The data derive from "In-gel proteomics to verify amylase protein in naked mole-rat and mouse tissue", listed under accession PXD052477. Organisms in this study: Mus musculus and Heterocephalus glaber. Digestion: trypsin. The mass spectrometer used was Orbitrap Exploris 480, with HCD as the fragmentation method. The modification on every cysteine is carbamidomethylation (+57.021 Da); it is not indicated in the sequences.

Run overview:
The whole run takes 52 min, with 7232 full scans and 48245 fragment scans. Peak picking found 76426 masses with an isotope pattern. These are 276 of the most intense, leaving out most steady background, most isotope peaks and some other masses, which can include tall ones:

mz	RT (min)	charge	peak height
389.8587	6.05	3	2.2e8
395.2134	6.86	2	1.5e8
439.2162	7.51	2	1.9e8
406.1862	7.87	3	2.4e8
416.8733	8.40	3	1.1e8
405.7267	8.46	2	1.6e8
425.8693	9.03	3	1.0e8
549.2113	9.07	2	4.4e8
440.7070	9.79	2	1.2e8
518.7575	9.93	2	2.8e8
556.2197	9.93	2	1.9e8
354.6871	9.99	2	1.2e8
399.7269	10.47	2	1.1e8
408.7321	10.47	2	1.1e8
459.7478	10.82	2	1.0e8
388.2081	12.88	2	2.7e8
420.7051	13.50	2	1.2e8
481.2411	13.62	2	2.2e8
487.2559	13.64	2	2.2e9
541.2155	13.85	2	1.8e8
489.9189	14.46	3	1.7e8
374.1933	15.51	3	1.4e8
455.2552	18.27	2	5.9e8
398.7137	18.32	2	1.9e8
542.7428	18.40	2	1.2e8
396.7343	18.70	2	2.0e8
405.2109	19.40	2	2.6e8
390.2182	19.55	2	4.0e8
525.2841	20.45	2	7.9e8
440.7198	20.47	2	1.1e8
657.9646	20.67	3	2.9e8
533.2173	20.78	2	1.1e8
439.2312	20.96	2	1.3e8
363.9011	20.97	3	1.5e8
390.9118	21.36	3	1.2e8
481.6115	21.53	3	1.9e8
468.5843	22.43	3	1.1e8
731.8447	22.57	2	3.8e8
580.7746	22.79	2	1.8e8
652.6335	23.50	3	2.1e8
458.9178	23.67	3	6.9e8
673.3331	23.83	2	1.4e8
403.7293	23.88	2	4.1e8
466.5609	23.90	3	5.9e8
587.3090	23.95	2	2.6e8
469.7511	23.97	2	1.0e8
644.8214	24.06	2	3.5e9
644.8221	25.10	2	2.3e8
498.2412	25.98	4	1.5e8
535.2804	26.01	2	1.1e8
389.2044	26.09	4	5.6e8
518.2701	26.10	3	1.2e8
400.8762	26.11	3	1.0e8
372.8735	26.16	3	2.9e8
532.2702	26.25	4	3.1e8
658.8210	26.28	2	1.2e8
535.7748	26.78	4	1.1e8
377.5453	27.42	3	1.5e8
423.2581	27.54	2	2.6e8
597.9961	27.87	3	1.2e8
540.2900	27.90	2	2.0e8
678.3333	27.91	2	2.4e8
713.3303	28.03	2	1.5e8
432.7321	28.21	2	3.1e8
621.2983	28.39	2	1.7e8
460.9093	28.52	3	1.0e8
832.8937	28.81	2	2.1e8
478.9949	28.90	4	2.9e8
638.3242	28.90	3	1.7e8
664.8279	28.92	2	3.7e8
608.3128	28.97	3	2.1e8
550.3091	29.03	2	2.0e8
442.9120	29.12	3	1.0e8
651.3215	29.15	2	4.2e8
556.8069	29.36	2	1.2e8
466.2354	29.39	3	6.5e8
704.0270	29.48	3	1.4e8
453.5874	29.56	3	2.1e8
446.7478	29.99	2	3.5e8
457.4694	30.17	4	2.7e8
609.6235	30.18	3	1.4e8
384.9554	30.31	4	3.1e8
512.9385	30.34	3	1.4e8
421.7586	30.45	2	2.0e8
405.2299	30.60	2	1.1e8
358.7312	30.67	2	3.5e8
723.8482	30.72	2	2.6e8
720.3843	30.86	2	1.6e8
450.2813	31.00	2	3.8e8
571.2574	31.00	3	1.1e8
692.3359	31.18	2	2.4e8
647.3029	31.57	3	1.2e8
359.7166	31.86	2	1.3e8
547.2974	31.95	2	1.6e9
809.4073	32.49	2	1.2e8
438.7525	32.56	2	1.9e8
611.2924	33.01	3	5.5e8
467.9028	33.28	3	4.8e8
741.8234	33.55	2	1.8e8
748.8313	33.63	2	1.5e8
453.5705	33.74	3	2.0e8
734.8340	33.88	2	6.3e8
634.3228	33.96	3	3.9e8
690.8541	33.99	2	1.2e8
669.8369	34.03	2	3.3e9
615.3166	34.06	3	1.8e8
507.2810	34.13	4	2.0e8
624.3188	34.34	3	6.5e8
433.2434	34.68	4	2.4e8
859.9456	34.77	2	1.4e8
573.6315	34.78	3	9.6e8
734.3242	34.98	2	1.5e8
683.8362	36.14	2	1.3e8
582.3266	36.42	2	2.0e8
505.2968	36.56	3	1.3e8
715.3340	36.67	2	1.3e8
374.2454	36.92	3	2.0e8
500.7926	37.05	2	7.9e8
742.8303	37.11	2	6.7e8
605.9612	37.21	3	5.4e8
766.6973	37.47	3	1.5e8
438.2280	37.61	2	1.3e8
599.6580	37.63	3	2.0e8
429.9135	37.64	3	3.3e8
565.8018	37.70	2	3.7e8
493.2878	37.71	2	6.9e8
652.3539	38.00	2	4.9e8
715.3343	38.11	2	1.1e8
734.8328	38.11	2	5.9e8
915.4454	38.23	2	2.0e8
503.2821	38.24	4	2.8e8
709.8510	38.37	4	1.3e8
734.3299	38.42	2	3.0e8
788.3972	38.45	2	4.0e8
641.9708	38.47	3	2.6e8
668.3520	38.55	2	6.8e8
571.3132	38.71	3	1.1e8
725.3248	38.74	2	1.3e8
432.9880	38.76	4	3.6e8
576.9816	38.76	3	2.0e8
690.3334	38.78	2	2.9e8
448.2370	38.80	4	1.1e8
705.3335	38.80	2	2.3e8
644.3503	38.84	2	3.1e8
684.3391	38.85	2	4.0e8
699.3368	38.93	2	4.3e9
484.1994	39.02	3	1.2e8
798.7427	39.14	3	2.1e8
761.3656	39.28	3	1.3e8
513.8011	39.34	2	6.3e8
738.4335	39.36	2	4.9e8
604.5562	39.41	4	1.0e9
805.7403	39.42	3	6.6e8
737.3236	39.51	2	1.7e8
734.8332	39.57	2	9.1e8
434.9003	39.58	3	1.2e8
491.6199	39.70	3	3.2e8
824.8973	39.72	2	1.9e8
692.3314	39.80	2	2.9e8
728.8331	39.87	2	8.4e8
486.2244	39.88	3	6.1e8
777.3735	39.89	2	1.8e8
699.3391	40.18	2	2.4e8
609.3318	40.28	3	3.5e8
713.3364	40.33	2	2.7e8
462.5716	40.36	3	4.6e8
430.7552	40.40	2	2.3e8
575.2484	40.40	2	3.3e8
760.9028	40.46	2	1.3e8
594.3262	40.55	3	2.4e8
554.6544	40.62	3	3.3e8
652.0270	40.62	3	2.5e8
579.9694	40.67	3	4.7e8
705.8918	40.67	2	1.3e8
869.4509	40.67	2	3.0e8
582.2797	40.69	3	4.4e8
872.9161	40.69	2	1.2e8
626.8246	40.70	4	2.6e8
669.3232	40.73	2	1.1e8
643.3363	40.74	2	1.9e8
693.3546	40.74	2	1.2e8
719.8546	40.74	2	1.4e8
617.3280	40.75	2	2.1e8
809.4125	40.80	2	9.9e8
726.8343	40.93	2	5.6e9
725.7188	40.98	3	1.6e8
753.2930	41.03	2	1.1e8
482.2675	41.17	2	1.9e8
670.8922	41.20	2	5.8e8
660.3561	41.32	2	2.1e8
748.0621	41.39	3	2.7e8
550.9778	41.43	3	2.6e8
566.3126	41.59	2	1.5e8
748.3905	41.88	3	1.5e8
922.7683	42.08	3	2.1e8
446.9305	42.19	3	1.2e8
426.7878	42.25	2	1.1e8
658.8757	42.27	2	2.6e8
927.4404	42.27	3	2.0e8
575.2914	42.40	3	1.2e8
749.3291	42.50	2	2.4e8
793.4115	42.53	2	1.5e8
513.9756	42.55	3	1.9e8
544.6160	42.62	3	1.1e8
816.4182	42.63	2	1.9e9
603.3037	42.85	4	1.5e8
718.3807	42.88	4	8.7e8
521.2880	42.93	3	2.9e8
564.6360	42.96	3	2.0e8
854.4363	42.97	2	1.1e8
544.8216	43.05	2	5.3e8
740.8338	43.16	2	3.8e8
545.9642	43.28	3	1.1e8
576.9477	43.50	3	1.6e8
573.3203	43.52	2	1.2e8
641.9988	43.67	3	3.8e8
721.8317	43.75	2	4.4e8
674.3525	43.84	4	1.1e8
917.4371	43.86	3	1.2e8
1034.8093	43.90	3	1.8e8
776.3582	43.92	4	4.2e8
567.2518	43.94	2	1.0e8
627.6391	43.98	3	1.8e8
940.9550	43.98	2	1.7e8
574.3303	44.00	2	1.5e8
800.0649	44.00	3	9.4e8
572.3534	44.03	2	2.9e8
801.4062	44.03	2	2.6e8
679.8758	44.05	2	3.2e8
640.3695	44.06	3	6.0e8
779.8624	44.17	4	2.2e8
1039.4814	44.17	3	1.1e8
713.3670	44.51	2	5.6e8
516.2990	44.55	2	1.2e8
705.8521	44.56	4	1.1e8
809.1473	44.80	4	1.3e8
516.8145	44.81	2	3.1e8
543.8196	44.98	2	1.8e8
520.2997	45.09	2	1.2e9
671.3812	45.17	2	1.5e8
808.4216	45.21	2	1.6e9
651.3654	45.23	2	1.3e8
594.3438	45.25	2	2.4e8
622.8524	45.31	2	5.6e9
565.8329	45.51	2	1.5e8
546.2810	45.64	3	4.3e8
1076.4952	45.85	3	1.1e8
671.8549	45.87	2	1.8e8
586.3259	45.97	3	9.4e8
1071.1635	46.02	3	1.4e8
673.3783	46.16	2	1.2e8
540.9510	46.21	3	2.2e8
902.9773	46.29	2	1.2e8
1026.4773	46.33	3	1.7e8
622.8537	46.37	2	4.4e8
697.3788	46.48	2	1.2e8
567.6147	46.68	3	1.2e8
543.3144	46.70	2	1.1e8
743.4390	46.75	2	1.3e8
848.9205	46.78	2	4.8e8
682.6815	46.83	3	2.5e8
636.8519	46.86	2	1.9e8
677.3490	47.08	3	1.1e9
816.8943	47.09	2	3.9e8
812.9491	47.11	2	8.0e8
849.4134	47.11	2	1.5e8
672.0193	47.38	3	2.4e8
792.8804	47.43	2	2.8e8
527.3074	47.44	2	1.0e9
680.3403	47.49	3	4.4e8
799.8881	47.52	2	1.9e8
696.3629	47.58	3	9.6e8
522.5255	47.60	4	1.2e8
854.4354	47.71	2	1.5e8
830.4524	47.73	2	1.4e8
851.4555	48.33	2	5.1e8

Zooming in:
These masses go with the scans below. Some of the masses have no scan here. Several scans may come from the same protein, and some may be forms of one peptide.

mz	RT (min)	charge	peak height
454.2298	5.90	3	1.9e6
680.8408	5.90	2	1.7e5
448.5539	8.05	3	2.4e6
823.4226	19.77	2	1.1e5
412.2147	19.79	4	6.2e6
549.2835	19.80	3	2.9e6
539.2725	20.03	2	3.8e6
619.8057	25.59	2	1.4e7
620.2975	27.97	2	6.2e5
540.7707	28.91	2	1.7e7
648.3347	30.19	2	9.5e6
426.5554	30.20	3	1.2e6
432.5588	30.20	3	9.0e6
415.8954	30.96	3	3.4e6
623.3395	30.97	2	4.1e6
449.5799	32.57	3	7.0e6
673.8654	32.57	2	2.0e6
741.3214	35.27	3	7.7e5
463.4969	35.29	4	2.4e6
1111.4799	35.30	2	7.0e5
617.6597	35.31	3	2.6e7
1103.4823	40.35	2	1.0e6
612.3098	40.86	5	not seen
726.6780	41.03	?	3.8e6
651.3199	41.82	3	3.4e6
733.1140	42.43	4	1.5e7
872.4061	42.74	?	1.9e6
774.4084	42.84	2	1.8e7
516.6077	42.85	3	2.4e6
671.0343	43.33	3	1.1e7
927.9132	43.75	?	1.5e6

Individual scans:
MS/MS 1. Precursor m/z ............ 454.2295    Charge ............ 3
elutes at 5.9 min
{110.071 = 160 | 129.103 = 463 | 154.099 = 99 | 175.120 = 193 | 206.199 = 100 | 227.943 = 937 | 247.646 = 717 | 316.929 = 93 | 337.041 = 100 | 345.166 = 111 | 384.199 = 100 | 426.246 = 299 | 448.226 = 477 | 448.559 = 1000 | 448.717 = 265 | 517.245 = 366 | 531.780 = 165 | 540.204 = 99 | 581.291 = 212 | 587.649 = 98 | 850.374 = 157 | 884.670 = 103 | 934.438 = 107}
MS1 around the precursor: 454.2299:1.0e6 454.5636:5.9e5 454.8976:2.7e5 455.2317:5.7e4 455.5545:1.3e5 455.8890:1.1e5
First choice: QAKHEASDYRR - 99%
From: Glial fibrillary acidic protein (Gfap, A0AAX6PT32, Heterocephalus glaber)
Peaks accounted for: [(175.120, "y1"), (247.646, "y3^2"), (384.199, "y6^2"), (448.717, "y7^2"), (517.245, "y8^2"), (345.166, "y8^3"), (581.291, "y9^2"), (850.374, "b8-NH3"), (448.226, "precursor-H2O^3"), (448.559, "precursor-NH3^3"), (110.071, "immonium H")]

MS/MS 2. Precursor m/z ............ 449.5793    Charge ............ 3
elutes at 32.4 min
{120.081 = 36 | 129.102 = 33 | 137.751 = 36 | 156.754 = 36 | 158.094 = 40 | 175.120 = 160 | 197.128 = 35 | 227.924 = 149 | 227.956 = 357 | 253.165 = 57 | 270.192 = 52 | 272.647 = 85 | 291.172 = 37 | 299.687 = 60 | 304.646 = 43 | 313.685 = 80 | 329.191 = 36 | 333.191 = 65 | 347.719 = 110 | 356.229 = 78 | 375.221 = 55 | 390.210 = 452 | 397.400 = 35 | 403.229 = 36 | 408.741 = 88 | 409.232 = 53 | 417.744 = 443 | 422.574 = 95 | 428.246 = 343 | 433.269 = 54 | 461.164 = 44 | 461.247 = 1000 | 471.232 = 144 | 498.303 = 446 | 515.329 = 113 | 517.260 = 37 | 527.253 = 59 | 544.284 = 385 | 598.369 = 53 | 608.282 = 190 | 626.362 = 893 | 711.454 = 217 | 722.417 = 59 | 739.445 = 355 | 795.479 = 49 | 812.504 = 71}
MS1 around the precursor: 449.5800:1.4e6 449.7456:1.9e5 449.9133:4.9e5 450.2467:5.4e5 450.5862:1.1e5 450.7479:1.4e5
First choice: LRLDQLM(ox)AGSAR - 99%
From: Glial fibrillary acidic protein (Gfap, A0AAX6PT32, Heterocephalus glaber)
Peaks accounted for: [(175.120, "y1"), (333.191, "y3"), (390.210, "y4"), (461.247, "y5"), (608.282, "y6"), (304.646, "y6^2"), (270.192, "b2"), (498.303, "b4"), (626.362, "b5"), (313.685, "b5^2"), (739.445, "b6"), (158.094, "y1-NH3"), (544.284, "y6-CH4SO"), (272.647, "y6-CH4SO^2"), (253.165, "b2-NH3"), (722.417, "b6-NH3"), (598.369, "a5"), (711.454, "a6"), (428.246, "precursor-CH4SO^3")]

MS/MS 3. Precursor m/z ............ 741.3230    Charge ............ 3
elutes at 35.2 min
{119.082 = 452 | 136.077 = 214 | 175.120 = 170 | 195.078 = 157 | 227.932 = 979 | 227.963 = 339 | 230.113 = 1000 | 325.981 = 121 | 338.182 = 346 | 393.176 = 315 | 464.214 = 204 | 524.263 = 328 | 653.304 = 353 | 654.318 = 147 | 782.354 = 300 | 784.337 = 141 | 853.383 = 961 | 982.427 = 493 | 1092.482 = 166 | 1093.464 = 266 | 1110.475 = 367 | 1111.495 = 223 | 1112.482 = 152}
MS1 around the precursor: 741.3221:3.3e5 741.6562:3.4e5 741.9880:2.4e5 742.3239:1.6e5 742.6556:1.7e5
First choice: TQYAAAASSNM(ox)QEAEEWYR - 99%
From: Glial fibrillary acidic protein (Gfap, A0AAX6PT32, Heterocephalus glaber)
Peaks accounted for: [(175.120, "y1"), (338.182, "y2"), (524.263, "y3"), (653.304, "y4"), (782.354, "y5"), (853.383, "y6"), (982.427, "y7"), (1110.475, "y8"), (230.113, "b2"), (393.176, "b3"), (464.214, "b4"), (1092.482, "y8-H2O"), (1093.464, "y8-NH3"), (136.077, "immonium Y")]

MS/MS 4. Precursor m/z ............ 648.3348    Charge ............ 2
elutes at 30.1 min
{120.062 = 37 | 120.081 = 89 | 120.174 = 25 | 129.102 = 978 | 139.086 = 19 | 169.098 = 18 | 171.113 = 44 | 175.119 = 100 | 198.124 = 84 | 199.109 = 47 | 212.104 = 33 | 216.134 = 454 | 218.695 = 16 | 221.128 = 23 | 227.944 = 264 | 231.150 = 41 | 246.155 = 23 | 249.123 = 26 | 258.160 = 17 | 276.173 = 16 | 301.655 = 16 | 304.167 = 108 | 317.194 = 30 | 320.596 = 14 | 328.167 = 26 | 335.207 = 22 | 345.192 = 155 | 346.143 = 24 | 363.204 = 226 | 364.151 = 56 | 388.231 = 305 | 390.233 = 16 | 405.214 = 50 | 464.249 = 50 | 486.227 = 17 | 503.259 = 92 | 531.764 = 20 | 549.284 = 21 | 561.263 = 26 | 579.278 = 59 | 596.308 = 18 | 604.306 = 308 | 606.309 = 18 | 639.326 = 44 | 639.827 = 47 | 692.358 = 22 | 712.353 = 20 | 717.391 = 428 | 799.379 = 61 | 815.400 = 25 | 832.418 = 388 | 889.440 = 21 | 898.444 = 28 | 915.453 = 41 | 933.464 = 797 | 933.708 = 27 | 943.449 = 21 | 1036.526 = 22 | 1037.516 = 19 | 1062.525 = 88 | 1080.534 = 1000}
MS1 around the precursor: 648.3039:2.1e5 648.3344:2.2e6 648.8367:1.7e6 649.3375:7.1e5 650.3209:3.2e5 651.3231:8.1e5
First choice: SKFTDLTDAAAR - 99%
From: Glial fibrillary acidic protein (Gfap, A0AAX6PT32, Heterocephalus glaber)
Peaks accounted for: [(175.119, "y1"), (246.155, "y2"), (317.194, "y3"), (388.231, "y4"), (503.259, "y5"), (604.306, "y6"), (717.391, "y7"), (832.418, "y8"), (933.464, "y9"), (1080.534, "y10"), (216.134, "b2"), (363.204, "b3"), (464.249, "b4"), (579.278, "b5"), (692.358, "b6"), (486.227, "y5-NH3"), (915.453, "y9-H2O"), (1062.525, "y10-H2O"), (531.764, "y10-H2O^2"), (596.308, "y11-NH3^2"), (198.124, "b2-H2O"), (199.109, "b2-NH3"), (345.192, "b3-H2O"), (561.263, "b5-H2O"), (335.207, "a3"), (639.326, "precursor-H2O^2"), (639.827, "precursor-NH3^2"), (221.128, "int(FT-CO)"), (249.123, "int(FT)"), (276.173, "int(KF)"), (346.143, "int(FTD-H2O)"), (364.151, "int(FTD)"), (120.081, "immonium F")]

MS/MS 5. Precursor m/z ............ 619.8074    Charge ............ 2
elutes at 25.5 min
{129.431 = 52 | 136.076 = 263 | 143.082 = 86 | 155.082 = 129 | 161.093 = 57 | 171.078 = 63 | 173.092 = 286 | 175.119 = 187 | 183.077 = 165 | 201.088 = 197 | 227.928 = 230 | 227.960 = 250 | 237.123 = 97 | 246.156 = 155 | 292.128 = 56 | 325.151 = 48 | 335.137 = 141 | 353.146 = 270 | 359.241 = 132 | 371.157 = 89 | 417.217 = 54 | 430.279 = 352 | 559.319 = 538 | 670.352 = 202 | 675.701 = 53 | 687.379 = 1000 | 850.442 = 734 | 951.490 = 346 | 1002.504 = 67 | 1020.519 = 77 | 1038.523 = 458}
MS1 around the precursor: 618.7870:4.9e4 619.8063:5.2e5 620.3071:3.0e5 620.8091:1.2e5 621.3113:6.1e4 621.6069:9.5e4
First choice: EASTYQEALAR - 99%
From: Glial fibrillary acidic protein (Gfap, A0AAX6PT32, Heterocephalus glaber)
Peaks accounted for: [(175.119, "y1"), (246.156, "y2"), (359.241, "y3"), (430.279, "y4"), (559.319, "y5"), (687.379, "y6"), (850.442, "y7"), (951.490, "y8"), (1038.523, "y9"), (201.088, "b2"), (670.352, "y6-NH3"), (1020.519, "y9-H2O"), (183.077, "b2-H2O"), (371.157, "b4-H2O"), (173.092, "a2"), (292.128, "int(YQ)"), (136.076, "immonium Y")]

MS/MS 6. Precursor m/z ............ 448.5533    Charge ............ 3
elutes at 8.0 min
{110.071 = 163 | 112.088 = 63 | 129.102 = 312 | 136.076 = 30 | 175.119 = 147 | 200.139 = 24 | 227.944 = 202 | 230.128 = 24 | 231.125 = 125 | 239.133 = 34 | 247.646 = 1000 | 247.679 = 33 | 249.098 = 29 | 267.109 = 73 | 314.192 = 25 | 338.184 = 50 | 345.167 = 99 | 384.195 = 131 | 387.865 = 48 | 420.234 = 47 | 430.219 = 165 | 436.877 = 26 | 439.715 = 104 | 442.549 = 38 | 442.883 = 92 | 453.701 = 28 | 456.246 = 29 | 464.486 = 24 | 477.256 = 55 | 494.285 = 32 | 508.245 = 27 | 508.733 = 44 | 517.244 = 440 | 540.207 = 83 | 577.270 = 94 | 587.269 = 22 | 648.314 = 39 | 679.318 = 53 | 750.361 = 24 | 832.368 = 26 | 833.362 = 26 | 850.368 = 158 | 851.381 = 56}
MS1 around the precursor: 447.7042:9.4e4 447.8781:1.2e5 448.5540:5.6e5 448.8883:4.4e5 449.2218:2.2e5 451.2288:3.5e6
Relative to scan 1, this peptide measures about 17.03 Da lighter. Recurring here: scan 1's y1, y3^2, y6^2, y8^2 and y8^3.
First choice: (pyro)-QAKHEASDYRR - 98%
From: Glial fibrillary acidic protein (Gfap, A0AAX6PT32, Heterocephalus glaber)
Peaks accounted for: [(175.119, "y1"), (494.285, "y3"), (247.646, "y3^2"), (384.195, "y6^2"), (517.244, "y8^2"), (345.167, "y8^3"), (387.865, "y9^3"), (577.270, "b5"), (648.314, "b6"), (850.368, "b8"), (314.192, "y2-NH3"), (477.256, "y3-NH3"), (239.133, "y3-NH3^2"), (679.318, "y5-NH3"), (750.361, "y6-NH3"), (439.715, "y7-H2O^2"), (508.245, "y8-H2O^2"), (508.733, "y8-NH3^2"), (430.219, "b4-H2O"), (832.368, "b8-H2O"), (442.549, "precursor-H2O^3"), (442.883, "precursor-NH3^3"), (200.139, "int(AK)"), (249.098, "int(HE-H2O)"), (267.109, "int(HE)"), (110.071, "immonium H"), (112.088, "immonium R-NH3"), (136.076, "immonium Y")]

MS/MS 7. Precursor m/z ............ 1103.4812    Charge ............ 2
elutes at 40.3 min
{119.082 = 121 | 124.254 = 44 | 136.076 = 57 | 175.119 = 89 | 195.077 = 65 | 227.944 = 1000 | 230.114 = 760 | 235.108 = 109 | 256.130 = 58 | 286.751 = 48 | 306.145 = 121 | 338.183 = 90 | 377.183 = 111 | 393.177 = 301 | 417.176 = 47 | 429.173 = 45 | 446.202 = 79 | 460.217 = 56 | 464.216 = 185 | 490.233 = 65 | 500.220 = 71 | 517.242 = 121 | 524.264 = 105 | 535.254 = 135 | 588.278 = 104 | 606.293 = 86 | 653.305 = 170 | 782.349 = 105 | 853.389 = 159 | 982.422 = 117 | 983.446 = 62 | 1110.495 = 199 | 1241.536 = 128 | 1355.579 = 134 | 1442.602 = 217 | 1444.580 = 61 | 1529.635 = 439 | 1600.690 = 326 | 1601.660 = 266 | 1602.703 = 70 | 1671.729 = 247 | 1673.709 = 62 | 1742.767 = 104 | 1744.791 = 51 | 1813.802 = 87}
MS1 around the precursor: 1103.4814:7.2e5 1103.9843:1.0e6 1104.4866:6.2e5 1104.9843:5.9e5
Compared with scan 3, the neutral mass is about 16.00 Da lighter. Shared peaks include scan 3's y1, y2, y3, y4, y5, y6, y7 and y8.
First choice: TQYAAAASSNMQEAEEWYR - 99%
From: Glial fibrillary acidic protein (Gfap, A0AAX6PT32, Heterocephalus glaber)
Peaks accounted for: [(175.119, "y1"), (338.183, "y2"), (524.264, "y3"), (653.305, "y4"), (782.349, "y5"), (853.389, "y6"), (982.422, "y7"), (1110.495, "y8"), (1241.536, "y9"), (1355.579, "y10"), (1442.602, "y11"), (1529.635, "y12"), (1600.690, "y13"), (1671.729, "y14"), (1742.767, "y15"), (1813.802, "y16"), (230.114, "b2"), (393.177, "b3"), (464.216, "b4"), (535.254, "b5"), (606.293, "b6"), (446.202, "b4-H2O"), (517.242, "b5-H2O"), (588.278, "b6-H2O"), (235.108, "int(YA)"), (306.145, "int(YAA)"), (377.183, "int(YAAA)"), (136.076, "immonium Y")]

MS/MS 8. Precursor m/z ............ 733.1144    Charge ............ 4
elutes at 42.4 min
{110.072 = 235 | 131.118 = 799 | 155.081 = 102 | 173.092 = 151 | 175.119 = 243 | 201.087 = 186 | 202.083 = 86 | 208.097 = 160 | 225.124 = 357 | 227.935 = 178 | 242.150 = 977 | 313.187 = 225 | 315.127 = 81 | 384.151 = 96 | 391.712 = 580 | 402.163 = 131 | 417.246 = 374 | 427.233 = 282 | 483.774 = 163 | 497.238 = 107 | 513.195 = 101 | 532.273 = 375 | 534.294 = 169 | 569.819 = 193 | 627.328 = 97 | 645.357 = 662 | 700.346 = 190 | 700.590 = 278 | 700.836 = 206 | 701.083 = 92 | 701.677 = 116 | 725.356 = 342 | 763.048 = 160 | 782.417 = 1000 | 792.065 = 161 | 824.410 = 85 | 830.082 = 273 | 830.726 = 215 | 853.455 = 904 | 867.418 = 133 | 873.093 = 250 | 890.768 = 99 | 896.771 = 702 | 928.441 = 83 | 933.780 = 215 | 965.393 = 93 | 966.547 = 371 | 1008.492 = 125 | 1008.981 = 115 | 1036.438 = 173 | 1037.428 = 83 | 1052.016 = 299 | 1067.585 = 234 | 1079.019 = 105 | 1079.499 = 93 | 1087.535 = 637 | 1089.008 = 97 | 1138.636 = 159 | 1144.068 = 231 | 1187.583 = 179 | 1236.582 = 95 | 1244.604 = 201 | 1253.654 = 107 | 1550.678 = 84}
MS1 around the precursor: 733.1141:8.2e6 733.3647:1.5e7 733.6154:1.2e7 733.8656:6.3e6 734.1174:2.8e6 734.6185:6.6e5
First choice: LQAENSLASYRQEADDATLAHLDLER - 99%
From: Glial fibrillary acidic protein (Gfap, A0AAX6PT32, Heterocephalus glaber)
Peaks accounted for: [(175.119, "y1"), (417.246, "y3"), (532.273, "y4"), (645.357, "y5"), (782.417, "y6"), (391.712, "y6^2"), (853.455, "y7"), (427.233, "y7^2"), (966.547, "y8"), (483.774, "y8^2"), (1067.585, "y9"), (534.294, "y9^2"), (1138.636, "y10"), (569.819, "y10^2"), (1253.654, "y11"), (627.328, "y11^2"), (1008.492, "y17^2"), (1052.016, "y18^2"), (701.677, "y18^3"), (1087.535, "y19^2"), (725.356, "y19^3"), (1144.068, "y20^2"), (763.048, "y20^3"), (1187.583, "y21^2"), (792.065, "y21^3"), (1244.604, "y22^2"), (830.082, "y22^3"), (873.093, "y23^3"), (896.771, "y24^3"), (242.150, "b2"), (313.187, "b3"), (1079.019, "y19-NH3^2"), (225.124, "b2-NH3"), (155.081, "int(AT-H2O)"), (173.092, "int(AT)"), (201.087, "int(AE)"), (202.083, "int(NS)"), (402.163, "int(AENS)"), (110.072, "immonium H")]

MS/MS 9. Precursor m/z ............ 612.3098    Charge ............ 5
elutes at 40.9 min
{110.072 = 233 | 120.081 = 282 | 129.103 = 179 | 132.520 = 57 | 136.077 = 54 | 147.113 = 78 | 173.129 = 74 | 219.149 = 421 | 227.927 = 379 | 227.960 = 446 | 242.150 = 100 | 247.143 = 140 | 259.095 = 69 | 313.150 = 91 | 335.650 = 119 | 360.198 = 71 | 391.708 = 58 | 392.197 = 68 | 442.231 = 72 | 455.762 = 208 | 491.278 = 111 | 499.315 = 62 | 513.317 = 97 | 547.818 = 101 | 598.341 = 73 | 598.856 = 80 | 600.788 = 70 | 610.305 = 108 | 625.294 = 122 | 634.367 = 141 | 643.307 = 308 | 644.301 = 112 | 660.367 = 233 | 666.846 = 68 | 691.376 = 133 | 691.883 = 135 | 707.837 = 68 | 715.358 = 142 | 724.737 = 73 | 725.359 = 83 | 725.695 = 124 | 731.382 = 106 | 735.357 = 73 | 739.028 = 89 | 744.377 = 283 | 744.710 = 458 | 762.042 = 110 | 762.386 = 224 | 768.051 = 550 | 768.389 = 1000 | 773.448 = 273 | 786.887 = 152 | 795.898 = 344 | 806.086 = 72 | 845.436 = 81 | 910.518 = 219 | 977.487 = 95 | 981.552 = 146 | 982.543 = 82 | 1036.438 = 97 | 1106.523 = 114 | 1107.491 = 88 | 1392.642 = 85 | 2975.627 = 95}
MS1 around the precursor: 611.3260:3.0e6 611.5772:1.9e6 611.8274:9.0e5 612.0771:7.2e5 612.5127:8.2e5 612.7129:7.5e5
Compared with scan 8, this peptide measures about 128.08 Da heavier. Recurring here: scan 8's b2. Moved by the same mass, divided by the ion's charge: that scan's y4 to 660.367 (y5 here), y5 to 773.448 (y6 here), y6 to 910.518 (y7 here), y6^2 to 455.762 (y7^2 here), y7 to 981.552 (y8 here).
First choice: LQAENSLASYRQEADDATLAHLDLERK - 99%
From: Glial fibrillary acidic protein (Gfap, A0AAX6PT32, Heterocephalus glaber)
Peaks accounted for: [(147.113, "y1"), (660.367, "y5"), (773.448, "y6"), (910.518, "y7"), (455.762, "y7^2"), (981.552, "y8"), (491.278, "y8^2"), (547.818, "y9^2"), (598.341, "y10^2"), (691.376, "y12^2"), (715.358, "y18^3"), (744.377, "y19^3"), (768.051, "y20^3"), (242.150, "b2"), (442.231, "b4"), (643.307, "b6"), (129.103, "y1-H2O"), (625.294, "b6-H2O"), (110.072, "immonium H"), (136.077, "immonium Y"), (691.883, "y12^2 M+1"), (744.710, "y19^3 M+1"), (768.389, "y20^3 M+1")]

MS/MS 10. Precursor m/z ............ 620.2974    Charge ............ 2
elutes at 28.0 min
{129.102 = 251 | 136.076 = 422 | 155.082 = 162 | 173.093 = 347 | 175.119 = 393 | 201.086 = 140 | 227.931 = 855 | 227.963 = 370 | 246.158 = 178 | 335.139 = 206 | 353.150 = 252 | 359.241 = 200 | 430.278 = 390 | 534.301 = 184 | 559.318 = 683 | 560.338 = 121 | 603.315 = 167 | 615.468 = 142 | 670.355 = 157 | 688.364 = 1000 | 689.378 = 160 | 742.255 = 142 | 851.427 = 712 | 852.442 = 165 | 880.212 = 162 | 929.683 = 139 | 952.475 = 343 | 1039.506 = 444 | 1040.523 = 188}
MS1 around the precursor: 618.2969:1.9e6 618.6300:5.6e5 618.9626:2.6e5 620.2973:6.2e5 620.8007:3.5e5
Compared with scan 5, the neutral mass is about 0.98 Da heavier. Recurring here: that scan's b2, y1, y2, y3, y4 and y5. Shifted by that mass: scan 5's y6 to 688.364, y7 to 851.427, y8 to 952.475, y9 to 1039.506.
First choice: EASTYQ(deam)EALAR - 99%
From: Glial fibrillary acidic protein (Gfap, A0AAX6PT32, Heterocephalus glaber)
Peaks accounted for: [(175.119, "y1"), (246.158, "y2"), (359.241, "y3"), (430.278, "y4"), (559.318, "y5"), (688.364, "y6"), (851.427, "y7"), (952.475, "y8"), (1039.506, "y9"), (201.086, "b2"), (670.355, "y6-H2O"), (173.093, "a2"), (136.076, "immonium Y")]

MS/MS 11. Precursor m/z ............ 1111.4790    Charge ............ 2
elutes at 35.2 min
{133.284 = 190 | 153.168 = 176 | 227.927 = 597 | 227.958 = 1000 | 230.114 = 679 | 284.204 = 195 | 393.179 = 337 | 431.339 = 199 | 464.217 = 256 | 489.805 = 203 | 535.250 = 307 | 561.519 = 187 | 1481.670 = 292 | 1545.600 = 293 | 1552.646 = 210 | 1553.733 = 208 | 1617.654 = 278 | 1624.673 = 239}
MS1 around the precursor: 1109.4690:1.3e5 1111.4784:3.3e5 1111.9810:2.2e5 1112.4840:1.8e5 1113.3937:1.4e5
Same neutral mass as scan 3, in a different charge state and at about the same time. Shared peaks include that scan's b2, b3 and b4.
First choice: TQYAAAASSNM(ox)QEAEEWYR - 90%
From: Glial fibrillary acidic protein (Gfap, A0AAX6PT32, Heterocephalus glaber)
Peaks accounted for: [(1545.600, "y12"), (230.114, "b2"), (393.179, "b3"), (464.217, "b4"), (535.250, "b5"), (1552.646, "b15-NH3")]

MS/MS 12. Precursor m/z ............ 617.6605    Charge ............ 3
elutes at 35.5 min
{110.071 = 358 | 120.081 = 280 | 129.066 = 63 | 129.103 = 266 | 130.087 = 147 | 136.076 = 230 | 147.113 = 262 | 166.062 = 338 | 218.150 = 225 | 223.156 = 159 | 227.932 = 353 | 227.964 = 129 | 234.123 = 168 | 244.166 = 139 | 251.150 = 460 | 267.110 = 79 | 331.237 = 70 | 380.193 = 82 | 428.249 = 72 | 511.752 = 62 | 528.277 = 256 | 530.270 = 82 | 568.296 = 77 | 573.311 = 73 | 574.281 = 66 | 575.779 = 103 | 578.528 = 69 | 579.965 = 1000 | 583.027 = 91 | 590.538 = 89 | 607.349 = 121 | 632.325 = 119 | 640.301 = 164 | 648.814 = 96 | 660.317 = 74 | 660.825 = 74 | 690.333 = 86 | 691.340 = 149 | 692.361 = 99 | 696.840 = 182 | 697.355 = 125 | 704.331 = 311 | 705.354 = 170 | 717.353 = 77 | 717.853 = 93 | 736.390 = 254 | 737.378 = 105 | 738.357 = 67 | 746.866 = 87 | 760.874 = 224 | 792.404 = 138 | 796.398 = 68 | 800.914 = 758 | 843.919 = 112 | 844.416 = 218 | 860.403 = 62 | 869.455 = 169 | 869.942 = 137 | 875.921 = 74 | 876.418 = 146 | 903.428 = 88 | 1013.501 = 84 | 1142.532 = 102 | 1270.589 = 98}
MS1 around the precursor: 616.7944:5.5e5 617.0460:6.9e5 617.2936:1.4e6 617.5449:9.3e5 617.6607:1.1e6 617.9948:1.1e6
First choice: IHEEEVRELQEQLAK - 99%
From: Glial fibrillary acidic protein (Gfap, A0AAX6PT32, Heterocephalus glaber)
Peaks accounted for: [(147.113, "y1"), (218.150, "y2"), (331.237, "y3"), (607.349, "y10^2"), (736.390, "y12^2"), (800.914, "y13^2"), (869.455, "y14^2"), (579.965, "y14^3"), (251.150, "b2"), (380.193, "b3"), (511.752, "b8^2"), (568.296, "b9^2"), (632.325, "b10^2"), (696.840, "b11^2"), (760.874, "b12^2"), (129.103, "y1-H2O"), (130.087, "y1-NH3"), (792.404, "y13-NH3^2"), (876.418, "b7-NH3"), (843.919, "b14-H2O^2"), (844.416, "b14-NH3^2"), (223.156, "a2"), (267.110, "int(HE)"), (110.071, "immonium H")]

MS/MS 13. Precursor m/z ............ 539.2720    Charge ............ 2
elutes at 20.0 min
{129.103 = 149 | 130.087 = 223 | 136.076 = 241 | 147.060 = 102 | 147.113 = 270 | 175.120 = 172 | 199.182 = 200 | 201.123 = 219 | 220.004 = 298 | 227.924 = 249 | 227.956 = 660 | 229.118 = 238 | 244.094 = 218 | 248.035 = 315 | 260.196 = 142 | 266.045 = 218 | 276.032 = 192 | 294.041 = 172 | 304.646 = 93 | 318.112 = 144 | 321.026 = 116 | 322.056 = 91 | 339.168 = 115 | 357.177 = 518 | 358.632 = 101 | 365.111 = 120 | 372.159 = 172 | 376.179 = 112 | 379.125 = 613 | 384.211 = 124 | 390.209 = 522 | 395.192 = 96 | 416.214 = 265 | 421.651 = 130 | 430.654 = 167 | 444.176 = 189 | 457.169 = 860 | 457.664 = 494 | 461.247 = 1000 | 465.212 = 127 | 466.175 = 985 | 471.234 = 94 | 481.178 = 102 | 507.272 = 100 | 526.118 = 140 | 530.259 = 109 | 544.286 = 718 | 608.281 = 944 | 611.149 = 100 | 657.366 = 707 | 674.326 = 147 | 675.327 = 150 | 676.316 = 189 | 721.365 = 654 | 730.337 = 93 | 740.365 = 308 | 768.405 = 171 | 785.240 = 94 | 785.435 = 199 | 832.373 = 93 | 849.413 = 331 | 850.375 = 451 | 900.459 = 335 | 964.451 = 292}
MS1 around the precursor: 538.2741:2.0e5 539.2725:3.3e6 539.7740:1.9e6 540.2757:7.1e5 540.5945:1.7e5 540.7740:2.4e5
Compared with scan 2, the neutral mass is about 269.19 Da lighter. The peaks in common include scan 2's y1, y4, y5, y6 and y6^2. Shifted by that mass: scan 2's b4 to 229.118 (b2 here), b5 to 357.177 (b3 here).
First choice: LDQLM(ox)AGSAR - 99%
From: Glial fibrillary acidic protein (Gfap, A0AAX6PT32, Heterocephalus glaber)
Peaks accounted for: [(175.120, "y1"), (390.209, "y4"), (461.247, "y5"), (608.281, "y6"), (304.646, "y6^2"), (721.365, "y7"), (964.451, "y9"), (229.118, "b2"), (357.177, "b3"), (544.286, "y6-CH4SO"), (657.366, "y7-CH4SO"), (416.214, "y8-H2O^2"), (900.459, "y9-CH4SO"), (339.168, "b3-H2O"), (201.123, "a2"), (507.272, "precursor-CH4SO^2")]

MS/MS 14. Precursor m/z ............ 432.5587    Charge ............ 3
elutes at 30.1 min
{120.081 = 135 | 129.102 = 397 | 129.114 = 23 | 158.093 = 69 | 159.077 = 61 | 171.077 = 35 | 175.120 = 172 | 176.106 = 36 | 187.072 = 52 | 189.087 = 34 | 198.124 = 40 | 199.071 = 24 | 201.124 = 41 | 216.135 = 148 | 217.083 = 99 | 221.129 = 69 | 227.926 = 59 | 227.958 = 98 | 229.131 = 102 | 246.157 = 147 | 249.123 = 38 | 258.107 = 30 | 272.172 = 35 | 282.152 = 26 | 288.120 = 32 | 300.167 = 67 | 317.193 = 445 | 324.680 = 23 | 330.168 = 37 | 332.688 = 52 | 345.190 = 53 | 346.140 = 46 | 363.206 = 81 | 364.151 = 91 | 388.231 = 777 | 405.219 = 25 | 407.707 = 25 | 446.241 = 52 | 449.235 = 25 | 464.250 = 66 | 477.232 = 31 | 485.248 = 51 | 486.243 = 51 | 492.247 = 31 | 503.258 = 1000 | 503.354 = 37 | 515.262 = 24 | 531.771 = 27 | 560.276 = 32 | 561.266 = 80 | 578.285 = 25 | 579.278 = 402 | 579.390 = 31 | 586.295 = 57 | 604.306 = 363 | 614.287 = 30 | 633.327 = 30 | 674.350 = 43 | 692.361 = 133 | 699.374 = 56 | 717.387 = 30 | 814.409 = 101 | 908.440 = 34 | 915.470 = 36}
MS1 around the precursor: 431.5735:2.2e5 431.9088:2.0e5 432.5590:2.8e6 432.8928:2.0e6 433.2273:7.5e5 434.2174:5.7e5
The same neutral mass as scan 4, at another charge and at about the same time. Recurring here: that scan's b6, y1, y2, y3, y4, y5, y6 and y7.
First choice: SKFTDLTDAAAR - 99%
From: Glial fibrillary acidic protein (Gfap, A0AAX6PT32, Heterocephalus glaber)
Peaks accounted for: [(175.120, "y1"), (246.157, "y2"), (317.193, "y3"), (388.231, "y4"), (503.258, "y5"), (604.306, "y6"), (717.387, "y7"), (216.135, "b2"), (363.206, "b3"), (464.250, "b4"), (579.278, "b5"), (692.361, "b6"), (908.440, "b8"), (158.093, "y1-NH3"), (229.131, "y2-NH3"), (300.167, "y3-NH3"), (485.248, "y5-H2O"), (586.295, "y6-H2O"), (699.374, "y7-H2O"), (814.409, "y8-H2O"), (407.707, "y8-H2O^2"), (531.771, "y10-H2O^2"), (198.124, "b2-H2O"), (345.190, "b3-H2O"), (446.241, "b4-H2O"), (674.350, "b6-H2O"), (159.077, "int(DA-CO)"), (187.072, "int(DA)"), (189.087, "int(TD-CO)"), (199.071, "int(TD-H2O)"), (217.083, "int(TD)"), (221.129, "int(FT-CO)"), (249.123, "int(FT)"), (258.107, "int(DAA)"), (288.120, "int(TDA)"), (330.168, "int(TDL)"), (346.140, "int(FTD-H2O)"), (364.151, "int(FTD)"), (477.232, "int(FTDL)"), (492.247, "int(KFTD)"), (120.081, "immonium F"), (129.114, "immonium R")]

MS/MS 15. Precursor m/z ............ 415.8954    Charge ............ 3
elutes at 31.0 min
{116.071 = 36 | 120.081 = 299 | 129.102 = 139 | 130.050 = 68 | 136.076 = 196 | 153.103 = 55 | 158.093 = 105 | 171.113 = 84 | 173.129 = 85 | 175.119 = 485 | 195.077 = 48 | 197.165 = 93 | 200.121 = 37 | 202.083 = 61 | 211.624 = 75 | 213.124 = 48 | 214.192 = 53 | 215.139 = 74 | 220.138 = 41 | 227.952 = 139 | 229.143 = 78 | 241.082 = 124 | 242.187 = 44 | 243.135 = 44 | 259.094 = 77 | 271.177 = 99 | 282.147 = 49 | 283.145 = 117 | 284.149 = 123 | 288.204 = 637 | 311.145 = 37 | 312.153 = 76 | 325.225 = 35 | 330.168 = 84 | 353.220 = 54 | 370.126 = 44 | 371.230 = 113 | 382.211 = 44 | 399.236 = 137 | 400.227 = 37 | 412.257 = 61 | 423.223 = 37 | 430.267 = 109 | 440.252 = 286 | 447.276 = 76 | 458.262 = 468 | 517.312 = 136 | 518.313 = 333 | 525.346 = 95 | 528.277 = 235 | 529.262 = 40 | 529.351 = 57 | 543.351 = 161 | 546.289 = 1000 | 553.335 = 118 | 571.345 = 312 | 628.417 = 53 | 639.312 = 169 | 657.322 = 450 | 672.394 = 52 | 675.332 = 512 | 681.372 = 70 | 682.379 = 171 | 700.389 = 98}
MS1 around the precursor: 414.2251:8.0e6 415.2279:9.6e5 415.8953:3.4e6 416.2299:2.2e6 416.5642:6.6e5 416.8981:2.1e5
First choice: KIESLEEEIR - 99%
From: Glial fibrillary acidic protein (Gfap, A0AAX6PT32, Heterocephalus glaber)
Peaks accounted for: [(175.119, "y1"), (288.204, "y2"), (546.289, "y4"), (675.332, "y5"), (242.187, "b2"), (371.230, "b3"), (458.262, "b4"), (571.345, "b5"), (700.389, "b6"), (158.093, "y1-NH3"), (271.177, "y2-NH3"), (399.236, "y3-H2O"), (200.121, "y3-H2O^2"), (528.277, "y4-H2O"), (529.262, "y4-NH3"), (657.322, "y5-H2O"), (353.220, "b3-H2O"), (440.252, "b4-H2O"), (553.335, "b5-H2O"), (682.379, "b6-H2O"), (214.192, "a2"), (430.267, "a4"), (543.351, "a5"), (672.394, "a6"), (215.139, "int(IE-CO)"), (241.082, "int(EE-H2O)"), (243.135, "int(IE)"), (259.094, "int(EE)"), (330.168, "int(IES)")]

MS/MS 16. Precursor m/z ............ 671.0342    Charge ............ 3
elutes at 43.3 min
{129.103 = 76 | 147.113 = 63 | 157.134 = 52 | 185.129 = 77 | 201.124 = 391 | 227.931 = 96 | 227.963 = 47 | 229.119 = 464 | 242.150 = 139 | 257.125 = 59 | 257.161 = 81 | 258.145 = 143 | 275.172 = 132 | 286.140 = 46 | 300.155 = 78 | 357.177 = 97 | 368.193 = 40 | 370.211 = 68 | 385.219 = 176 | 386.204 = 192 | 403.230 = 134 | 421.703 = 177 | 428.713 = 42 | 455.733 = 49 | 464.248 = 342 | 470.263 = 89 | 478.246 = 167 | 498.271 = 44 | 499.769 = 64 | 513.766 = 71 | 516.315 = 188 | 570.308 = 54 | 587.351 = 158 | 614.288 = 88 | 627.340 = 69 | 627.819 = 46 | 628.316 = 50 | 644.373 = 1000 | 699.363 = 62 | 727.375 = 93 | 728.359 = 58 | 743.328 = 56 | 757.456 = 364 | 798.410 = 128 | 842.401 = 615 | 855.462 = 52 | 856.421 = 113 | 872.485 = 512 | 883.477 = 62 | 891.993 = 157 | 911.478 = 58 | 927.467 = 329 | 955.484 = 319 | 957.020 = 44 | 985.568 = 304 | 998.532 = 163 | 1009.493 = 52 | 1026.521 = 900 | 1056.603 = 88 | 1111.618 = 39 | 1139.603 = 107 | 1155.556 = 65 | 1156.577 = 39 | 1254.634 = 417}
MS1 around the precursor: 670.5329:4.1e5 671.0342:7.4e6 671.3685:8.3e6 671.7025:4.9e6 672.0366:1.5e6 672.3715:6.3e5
First choice: VEVERDNLALDLGALQQK - 99%
From: Glial fibrillary acidic protein (Gfap, A0AAX6PT32, Heterocephalus glaber)
Peaks accounted for: [(147.113, "y1"), (275.172, "y2"), (403.230, "y3"), (516.315, "y4"), (587.351, "y5"), (644.373, "y6"), (757.456, "y7"), (872.485, "y8"), (985.568, "y9"), (1056.603, "y10"), (891.993, "y16^2"), (229.119, "b2"), (728.359, "b6"), (842.401, "b7"), (421.703, "b7^2"), (955.484, "b8"), (478.246, "b8^2"), (1026.521, "b9"), (513.766, "b9^2"), (1139.603, "b10"), (570.308, "b10^2"), (1254.634, "b11"), (627.819, "b11^2"), (129.103, "y1-H2O"), (257.161, "y2-H2O"), (258.145, "y2-NH3"), (385.219, "y3-H2O"), (386.204, "y3-NH3"), (855.462, "y8-NH3"), (883.477, "y16-NH3^2"), (1009.493, "b9-NH3"), (201.124, "a2"), (998.532, "a9"), (1111.618, "a10"), (157.134, "int(LA-CO)"), (185.129, "int(LA)"), (242.150, "int(LQ)"), (257.125, "int(QQ)"), (286.140, "int(DLG)"), (300.155, "int(ALD)"), (357.177, "int(DLGA)"), (370.211, "int(LQQ)"), (628.316, "b11^2 M+1")]

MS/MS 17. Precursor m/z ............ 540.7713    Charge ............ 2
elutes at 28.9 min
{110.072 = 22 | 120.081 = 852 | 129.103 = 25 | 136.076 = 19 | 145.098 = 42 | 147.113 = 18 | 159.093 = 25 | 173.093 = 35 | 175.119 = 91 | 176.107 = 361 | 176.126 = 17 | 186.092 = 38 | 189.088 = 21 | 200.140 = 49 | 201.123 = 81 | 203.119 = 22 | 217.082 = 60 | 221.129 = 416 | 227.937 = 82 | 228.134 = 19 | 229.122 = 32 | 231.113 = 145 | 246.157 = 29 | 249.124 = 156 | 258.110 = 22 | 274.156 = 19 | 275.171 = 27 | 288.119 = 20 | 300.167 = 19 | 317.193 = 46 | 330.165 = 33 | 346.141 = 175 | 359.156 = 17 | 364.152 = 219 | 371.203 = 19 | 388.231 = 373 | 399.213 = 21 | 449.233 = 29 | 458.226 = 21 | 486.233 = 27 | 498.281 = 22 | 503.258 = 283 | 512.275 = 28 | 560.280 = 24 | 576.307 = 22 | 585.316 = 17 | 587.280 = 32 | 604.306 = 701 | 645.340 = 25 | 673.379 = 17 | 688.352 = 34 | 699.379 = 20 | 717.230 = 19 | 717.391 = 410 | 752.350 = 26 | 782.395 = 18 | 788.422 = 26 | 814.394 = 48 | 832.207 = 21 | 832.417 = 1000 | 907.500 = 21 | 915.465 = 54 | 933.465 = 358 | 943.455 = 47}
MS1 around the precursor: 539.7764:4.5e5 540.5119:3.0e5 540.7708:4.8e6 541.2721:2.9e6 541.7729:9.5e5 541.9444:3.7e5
Compared with scan 14, the neutral mass is about 215.13 Da lighter. Shared peaks include scan 14's y1, y2, y3, y4, y5, y6 and y7. Moved by the same mass: that scan's b4 to 249.124 (b2 here), b5 to 364.152 (b3 here).
First choice: FTDLTDAAAR - 99%
From: Glial fibrillary acidic protein (Gfap, A0AAX6PT32, Heterocephalus glaber)
Peaks accounted for: [(175.119, "y1"), (246.157, "y2"), (317.193, "y3"), (388.231, "y4"), (503.258, "y5"), (604.306, "y6"), (717.391, "y7"), (832.417, "y8"), (933.465, "y9"), (249.124, "b2"), (364.152, "b3"), (300.167, "y3-NH3"), (371.203, "y4-NH3"), (486.233, "y5-NH3"), (587.280, "y6-NH3"), (699.379, "y7-H2O"), (458.226, "y9-H2O^2"), (231.113, "b2-H2O"), (346.141, "b3-H2O"), (221.129, "a2"), (189.088, "int(TD-CO)"), (217.082, "int(TD)"), (258.110, "int(DAA)"), (288.119, "int(TDA)"), (330.165, "int(TDL)"), (359.156, "int(TDAA)"), (120.081, "immonium F")]

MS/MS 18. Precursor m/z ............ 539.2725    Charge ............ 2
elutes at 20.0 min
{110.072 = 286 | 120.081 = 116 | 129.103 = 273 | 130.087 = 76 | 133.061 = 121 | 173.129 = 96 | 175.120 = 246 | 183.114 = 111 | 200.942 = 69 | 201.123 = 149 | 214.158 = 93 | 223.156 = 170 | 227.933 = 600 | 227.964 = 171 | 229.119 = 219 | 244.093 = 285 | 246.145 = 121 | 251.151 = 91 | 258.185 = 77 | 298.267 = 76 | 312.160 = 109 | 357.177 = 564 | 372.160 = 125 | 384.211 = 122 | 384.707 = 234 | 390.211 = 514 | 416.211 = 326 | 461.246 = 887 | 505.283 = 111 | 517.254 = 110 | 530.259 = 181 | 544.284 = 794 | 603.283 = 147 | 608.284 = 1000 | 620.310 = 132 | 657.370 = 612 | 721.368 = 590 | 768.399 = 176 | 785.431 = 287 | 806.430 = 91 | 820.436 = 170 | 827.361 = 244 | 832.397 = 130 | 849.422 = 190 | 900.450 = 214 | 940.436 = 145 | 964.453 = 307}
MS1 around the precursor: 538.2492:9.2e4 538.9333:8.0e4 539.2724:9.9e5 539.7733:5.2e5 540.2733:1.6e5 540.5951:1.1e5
The same precursor as scan 13 and at about the same time. Shared peaks include that scan's b2, b3, y1, y4, y5, y6, y7 and y9.
First choice: LDQLM(ox)AGSAR - 99%
From: Glial fibrillary acidic protein (Gfap, A0AAX6PT32, Heterocephalus glaber)
Peaks accounted for: [(175.120, "y1"), (390.211, "y4"), (461.246, "y5"), (608.284, "y6"), (721.368, "y7"), (849.422, "y8"), (964.453, "y9"), (229.119, "b2"), (357.177, "b3"), (832.397, "b8"), (544.284, "y6-CH4SO"), (657.370, "y7-CH4SO"), (785.431, "y8-CH4SO"), (416.211, "y8-H2O^2"), (900.450, "y9-CH4SO"), (201.123, "a2"), (244.093, "int(DQ)")]

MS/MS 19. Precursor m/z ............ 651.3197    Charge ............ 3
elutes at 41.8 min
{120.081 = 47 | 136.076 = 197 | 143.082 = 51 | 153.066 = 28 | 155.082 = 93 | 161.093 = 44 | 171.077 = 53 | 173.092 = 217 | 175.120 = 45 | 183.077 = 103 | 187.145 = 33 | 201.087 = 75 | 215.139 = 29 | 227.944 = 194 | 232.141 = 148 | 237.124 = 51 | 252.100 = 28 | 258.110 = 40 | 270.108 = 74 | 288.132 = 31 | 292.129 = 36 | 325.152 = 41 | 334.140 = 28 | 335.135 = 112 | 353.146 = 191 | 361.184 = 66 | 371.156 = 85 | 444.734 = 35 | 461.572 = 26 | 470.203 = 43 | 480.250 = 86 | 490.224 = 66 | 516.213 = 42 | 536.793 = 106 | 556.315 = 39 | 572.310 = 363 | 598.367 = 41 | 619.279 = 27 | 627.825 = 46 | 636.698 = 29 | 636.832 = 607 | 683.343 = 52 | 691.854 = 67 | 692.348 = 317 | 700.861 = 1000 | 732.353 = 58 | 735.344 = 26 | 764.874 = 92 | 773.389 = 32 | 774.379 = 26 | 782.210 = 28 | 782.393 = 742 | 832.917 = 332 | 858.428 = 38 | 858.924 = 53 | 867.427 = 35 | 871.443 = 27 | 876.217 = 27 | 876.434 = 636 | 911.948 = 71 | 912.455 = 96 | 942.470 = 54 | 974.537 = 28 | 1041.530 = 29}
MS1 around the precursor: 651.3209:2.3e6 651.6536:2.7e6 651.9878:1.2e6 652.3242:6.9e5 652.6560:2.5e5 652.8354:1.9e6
First choice: EASTYQEALARLEEEGR - 99%
From: Glial fibrillary acidic protein (Gfap, A0AAX6PT32, Heterocephalus glaber)
Peaks accounted for: [(175.120, "y1"), (232.141, "y2"), (361.184, "y3"), (490.224, "y4"), (732.353, "y6"), (444.734, "y7^2"), (480.250, "y8^2"), (536.793, "y9^2"), (572.310, "y10^2"), (636.832, "y11^2"), (700.861, "y12^2"), (782.393, "y13^2"), (832.917, "y14^2"), (876.434, "y15^2"), (911.948, "y16^2"), (201.087, "b2"), (942.470, "y8-NH3"), (627.825, "y11-H2O^2"), (691.854, "y12-H2O^2"), (692.348, "y12-NH3^2"), (773.389, "y13-H2O^2"), (867.427, "y15-H2O^2"), (183.077, "b2-H2O"), (270.108, "b3-H2O"), (371.156, "b4-H2O"), (173.092, "a2"), (258.110, "int(QE)"), (292.129, "int(YQ)"), (136.076, "immonium Y"), (912.455, "y16^2 M+1")]

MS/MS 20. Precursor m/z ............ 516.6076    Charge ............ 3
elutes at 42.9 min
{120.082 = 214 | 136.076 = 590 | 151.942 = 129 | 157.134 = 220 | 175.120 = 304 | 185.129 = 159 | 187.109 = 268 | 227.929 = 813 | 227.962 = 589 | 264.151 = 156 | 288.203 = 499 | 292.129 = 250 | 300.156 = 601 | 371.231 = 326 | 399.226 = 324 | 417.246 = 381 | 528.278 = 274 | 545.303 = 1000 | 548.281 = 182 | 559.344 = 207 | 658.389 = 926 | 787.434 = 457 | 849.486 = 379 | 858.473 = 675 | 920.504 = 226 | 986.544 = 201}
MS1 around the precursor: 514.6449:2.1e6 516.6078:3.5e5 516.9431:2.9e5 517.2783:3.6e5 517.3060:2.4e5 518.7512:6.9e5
First choice: LADVYQAELQELR - 99%
From: Glial fibrillary acidic protein (Gfap, A0AAX6PT32, Heterocephalus glaber)
Peaks accounted for: [(175.120, "y1"), (288.203, "y2"), (417.246, "y3"), (545.303, "y4"), (658.389, "y5"), (787.434, "y6"), (858.473, "y7"), (986.544, "y8"), (185.129, "b2"), (300.156, "b3"), (399.226, "b4"), (528.278, "y4-NH3"), (264.151, "y4-H2O^2"), (157.134, "a2"), (371.231, "a4"), (292.129, "int(YQ)"), (136.076, "immonium Y")]

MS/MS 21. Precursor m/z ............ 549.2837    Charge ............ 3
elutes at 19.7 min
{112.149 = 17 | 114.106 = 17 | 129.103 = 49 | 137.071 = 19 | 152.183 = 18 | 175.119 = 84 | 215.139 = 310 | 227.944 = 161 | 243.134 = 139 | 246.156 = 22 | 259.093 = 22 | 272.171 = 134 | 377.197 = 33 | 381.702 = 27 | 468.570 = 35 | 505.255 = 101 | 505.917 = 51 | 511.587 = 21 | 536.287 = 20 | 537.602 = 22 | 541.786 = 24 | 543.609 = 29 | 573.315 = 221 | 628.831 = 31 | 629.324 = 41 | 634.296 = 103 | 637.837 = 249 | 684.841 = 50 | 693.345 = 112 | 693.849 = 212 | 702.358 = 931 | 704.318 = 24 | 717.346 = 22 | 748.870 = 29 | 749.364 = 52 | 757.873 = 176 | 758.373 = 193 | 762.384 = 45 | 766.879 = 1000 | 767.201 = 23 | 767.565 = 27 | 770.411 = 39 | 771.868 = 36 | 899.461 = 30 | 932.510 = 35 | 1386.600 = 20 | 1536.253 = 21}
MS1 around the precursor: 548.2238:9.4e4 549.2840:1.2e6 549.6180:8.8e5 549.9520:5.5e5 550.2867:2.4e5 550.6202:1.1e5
First choice: LEEEGRGLKEQMAR - 99%
From: Glial fibrillary acidic protein (Gfap, A0AAX6PT32, Heterocephalus glaber)
Peaks accounted for: [(175.119, "y1"), (246.156, "y2"), (377.197, "y3"), (505.255, "y4"), (634.296, "y5"), (381.702, "y6^2"), (932.510, "y8"), (573.315, "y10^2"), (637.837, "y11^2"), (702.358, "y12^2"), (766.879, "y13^2"), (511.587, "y13^3"), (243.134, "b2"), (536.287, "y9-NH3^2"), (628.831, "y11-H2O^2"), (629.324, "y11-NH3^2"), (693.345, "y12-H2O^2"), (693.849, "y12-NH3^2"), (757.873, "y13-H2O^2"), (758.373, "y13-NH3^2"), (215.139, "a2"), (543.609, "precursor-NH3^3"), (259.093, "int(EE)")]

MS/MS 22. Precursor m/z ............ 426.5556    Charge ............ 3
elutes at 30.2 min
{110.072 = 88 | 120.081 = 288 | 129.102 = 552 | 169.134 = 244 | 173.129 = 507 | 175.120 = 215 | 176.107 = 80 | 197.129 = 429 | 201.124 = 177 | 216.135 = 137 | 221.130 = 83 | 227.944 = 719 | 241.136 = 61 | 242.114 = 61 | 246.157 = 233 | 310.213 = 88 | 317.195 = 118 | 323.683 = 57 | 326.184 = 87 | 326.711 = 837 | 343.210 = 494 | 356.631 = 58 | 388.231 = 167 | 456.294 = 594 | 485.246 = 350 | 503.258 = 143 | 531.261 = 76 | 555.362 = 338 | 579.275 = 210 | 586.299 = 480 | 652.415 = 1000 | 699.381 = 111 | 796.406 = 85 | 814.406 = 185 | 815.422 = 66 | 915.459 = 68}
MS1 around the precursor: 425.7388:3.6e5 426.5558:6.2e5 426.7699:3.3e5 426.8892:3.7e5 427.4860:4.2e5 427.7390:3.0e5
Against scan 14, the neutral mass is about 18.01 Da lighter. Recurring here: scan 14's b2, b5, y1, y2, y3, y4 and y5. Shifted by that mass: that scan's y6 to 586.299, y7 to 699.381.
First choice: SKFTDLT(-h2o)DAAAR - 75% or SKFTDLTD(-h2o)AAAR - 15%
The fragments leave the site open.
From: Glial fibrillary acidic protein (Gfap, A0AAX6PT32, Heterocephalus glaber)
Fragments explained for the first candidate: [(175.120, "y1"), (246.157, "y2"), (317.195, "y3"), (388.231, "y4"), (503.258, "y5"), (586.299, "y6"), (699.381, "y7"), (814.406, "y8"), (915.459, "y9"), (216.135, "b2"), (579.275, "b5"), (485.246, "y5-H2O"), (796.406, "y8-H2O"), (120.081, "immonium F")]

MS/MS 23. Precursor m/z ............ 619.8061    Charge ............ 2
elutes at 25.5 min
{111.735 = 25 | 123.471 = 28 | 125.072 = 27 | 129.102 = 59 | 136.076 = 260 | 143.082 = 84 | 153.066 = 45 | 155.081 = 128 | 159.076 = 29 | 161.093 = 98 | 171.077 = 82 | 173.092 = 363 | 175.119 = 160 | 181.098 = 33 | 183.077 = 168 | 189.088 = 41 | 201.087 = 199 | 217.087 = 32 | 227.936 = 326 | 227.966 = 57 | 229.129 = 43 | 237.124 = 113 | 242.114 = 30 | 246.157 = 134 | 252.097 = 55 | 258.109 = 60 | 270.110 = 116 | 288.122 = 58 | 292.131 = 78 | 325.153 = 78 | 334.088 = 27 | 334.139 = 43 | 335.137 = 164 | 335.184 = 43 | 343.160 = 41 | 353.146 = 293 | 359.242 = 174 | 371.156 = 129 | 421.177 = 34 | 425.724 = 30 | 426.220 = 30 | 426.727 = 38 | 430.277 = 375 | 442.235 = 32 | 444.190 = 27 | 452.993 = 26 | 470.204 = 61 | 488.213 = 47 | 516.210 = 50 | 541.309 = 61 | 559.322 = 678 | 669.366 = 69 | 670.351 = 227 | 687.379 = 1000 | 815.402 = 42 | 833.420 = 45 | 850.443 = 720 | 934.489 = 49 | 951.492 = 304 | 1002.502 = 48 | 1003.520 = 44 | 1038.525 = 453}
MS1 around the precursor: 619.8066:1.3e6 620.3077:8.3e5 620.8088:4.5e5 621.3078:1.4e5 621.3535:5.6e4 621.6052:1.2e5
Same precursor as scan 5 and at about the same time. Recurring here: scan 5's y2, y3, y4, y5, y6, y7, y8 and y9.
First choice: EASTYQEALAR - 99%
From: Glial fibrillary acidic protein (Gfap, A0AAX6PT32, Heterocephalus glaber)
Peaks accounted for: [(175.119, "y1"), (246.157, "y2"), (359.242, "y3"), (430.277, "y4"), (559.322, "y5"), (687.379, "y6"), (850.443, "y7"), (425.724, "y7^2"), (951.492, "y8"), (1038.525, "y9"), (201.087, "b2"), (288.122, "b3"), (229.129, "y2-NH3"), (541.309, "y5-H2O"), (669.366, "y6-H2O"), (670.351, "y6-NH3"), (335.184, "y6-H2O^2"), (833.420, "y7-NH3"), (183.077, "b2-H2O"), (270.110, "b3-H2O"), (371.156, "b4-H2O"), (173.092, "a2"), (159.076, "int(AS)"), (161.093, "int(ST-CO)"), (171.077, "int(ST-H2O)"), (189.088, "int(ST)"), (258.109, "int(QE)"), (292.131, "int(YQ)"), (136.076, "immonium Y")]

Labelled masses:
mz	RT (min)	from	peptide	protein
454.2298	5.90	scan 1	QAKHEASDYRR	Gfap
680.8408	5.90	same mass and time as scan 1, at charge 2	QAKHEASDYRR	Gfap
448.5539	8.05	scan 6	(pyro)-QAKHEASDYRR	Gfap
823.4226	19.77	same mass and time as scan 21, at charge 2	LEEEGRGLKEQMAR	Gfap
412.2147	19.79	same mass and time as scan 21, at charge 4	LEEEGRGLKEQMAR	Gfap
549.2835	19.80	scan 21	LEEEGRGLKEQMAR	Gfap
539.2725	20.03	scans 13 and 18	LDQLM(ox)AGSAR	Gfap
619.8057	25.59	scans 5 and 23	EASTYQEALAR	Gfap
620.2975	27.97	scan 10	EASTYQ(deam)EALAR	Gfap
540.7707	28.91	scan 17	FTDLTDAAAR	Gfap
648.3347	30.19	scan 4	SKFTDLTDAAAR	Gfap
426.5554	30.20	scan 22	SKFTDLT(-h2o)DAAAR (site uncertain)	Gfap
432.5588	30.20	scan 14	SKFTDLTDAAAR	Gfap
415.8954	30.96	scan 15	KIESLEEEIR	Gfap
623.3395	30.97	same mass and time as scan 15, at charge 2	KIESLEEEIR	Gfap
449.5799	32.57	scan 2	LRLDQLM(ox)AGSAR	Gfap
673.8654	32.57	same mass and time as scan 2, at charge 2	LRLDQLM(ox)AGSAR	Gfap
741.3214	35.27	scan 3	TQYAAAASSNM(ox)QEAEEWYR	Gfap
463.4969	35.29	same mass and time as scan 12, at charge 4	IHEEEVRELQEQLAK	Gfap
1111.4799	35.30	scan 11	TQYAAAASSNM(ox)QEAEEWYR	Gfap
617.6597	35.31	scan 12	IHEEEVRELQEQLAK	Gfap
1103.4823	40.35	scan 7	TQYAAAASSNMQEAEEWYR	Gfap
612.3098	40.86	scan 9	LQAENSLASYRQEADDATLAHLDLERK	Gfap
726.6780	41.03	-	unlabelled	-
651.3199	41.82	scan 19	EASTYQEALARLEEEGR	Gfap
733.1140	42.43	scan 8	LQAENSLASYRQEADDATLAHLDLER	Gfap
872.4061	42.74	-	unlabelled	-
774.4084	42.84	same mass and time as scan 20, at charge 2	LADVYQAELQELR	Gfap
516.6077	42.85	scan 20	LADVYQAELQELR	Gfap
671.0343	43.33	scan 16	VEVERDNLALDLGALQQK	Gfap
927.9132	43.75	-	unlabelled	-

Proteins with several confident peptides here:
- Scans 1, 2, 3, 4, 5, 6, 7, 8, 9, 10, 11, 12, 13, 14, 15, 16, 17, 18, 19, 20, 21, 22 and 23: 15 peptides of Glial fibrillary acidic protein (Gfap, A0AAX6PT32, Heterocephalus glaber). These scans cover residues 112-154, 163-198, 203-217, 240-270, 277-287 and 320-344 of its 432 residues.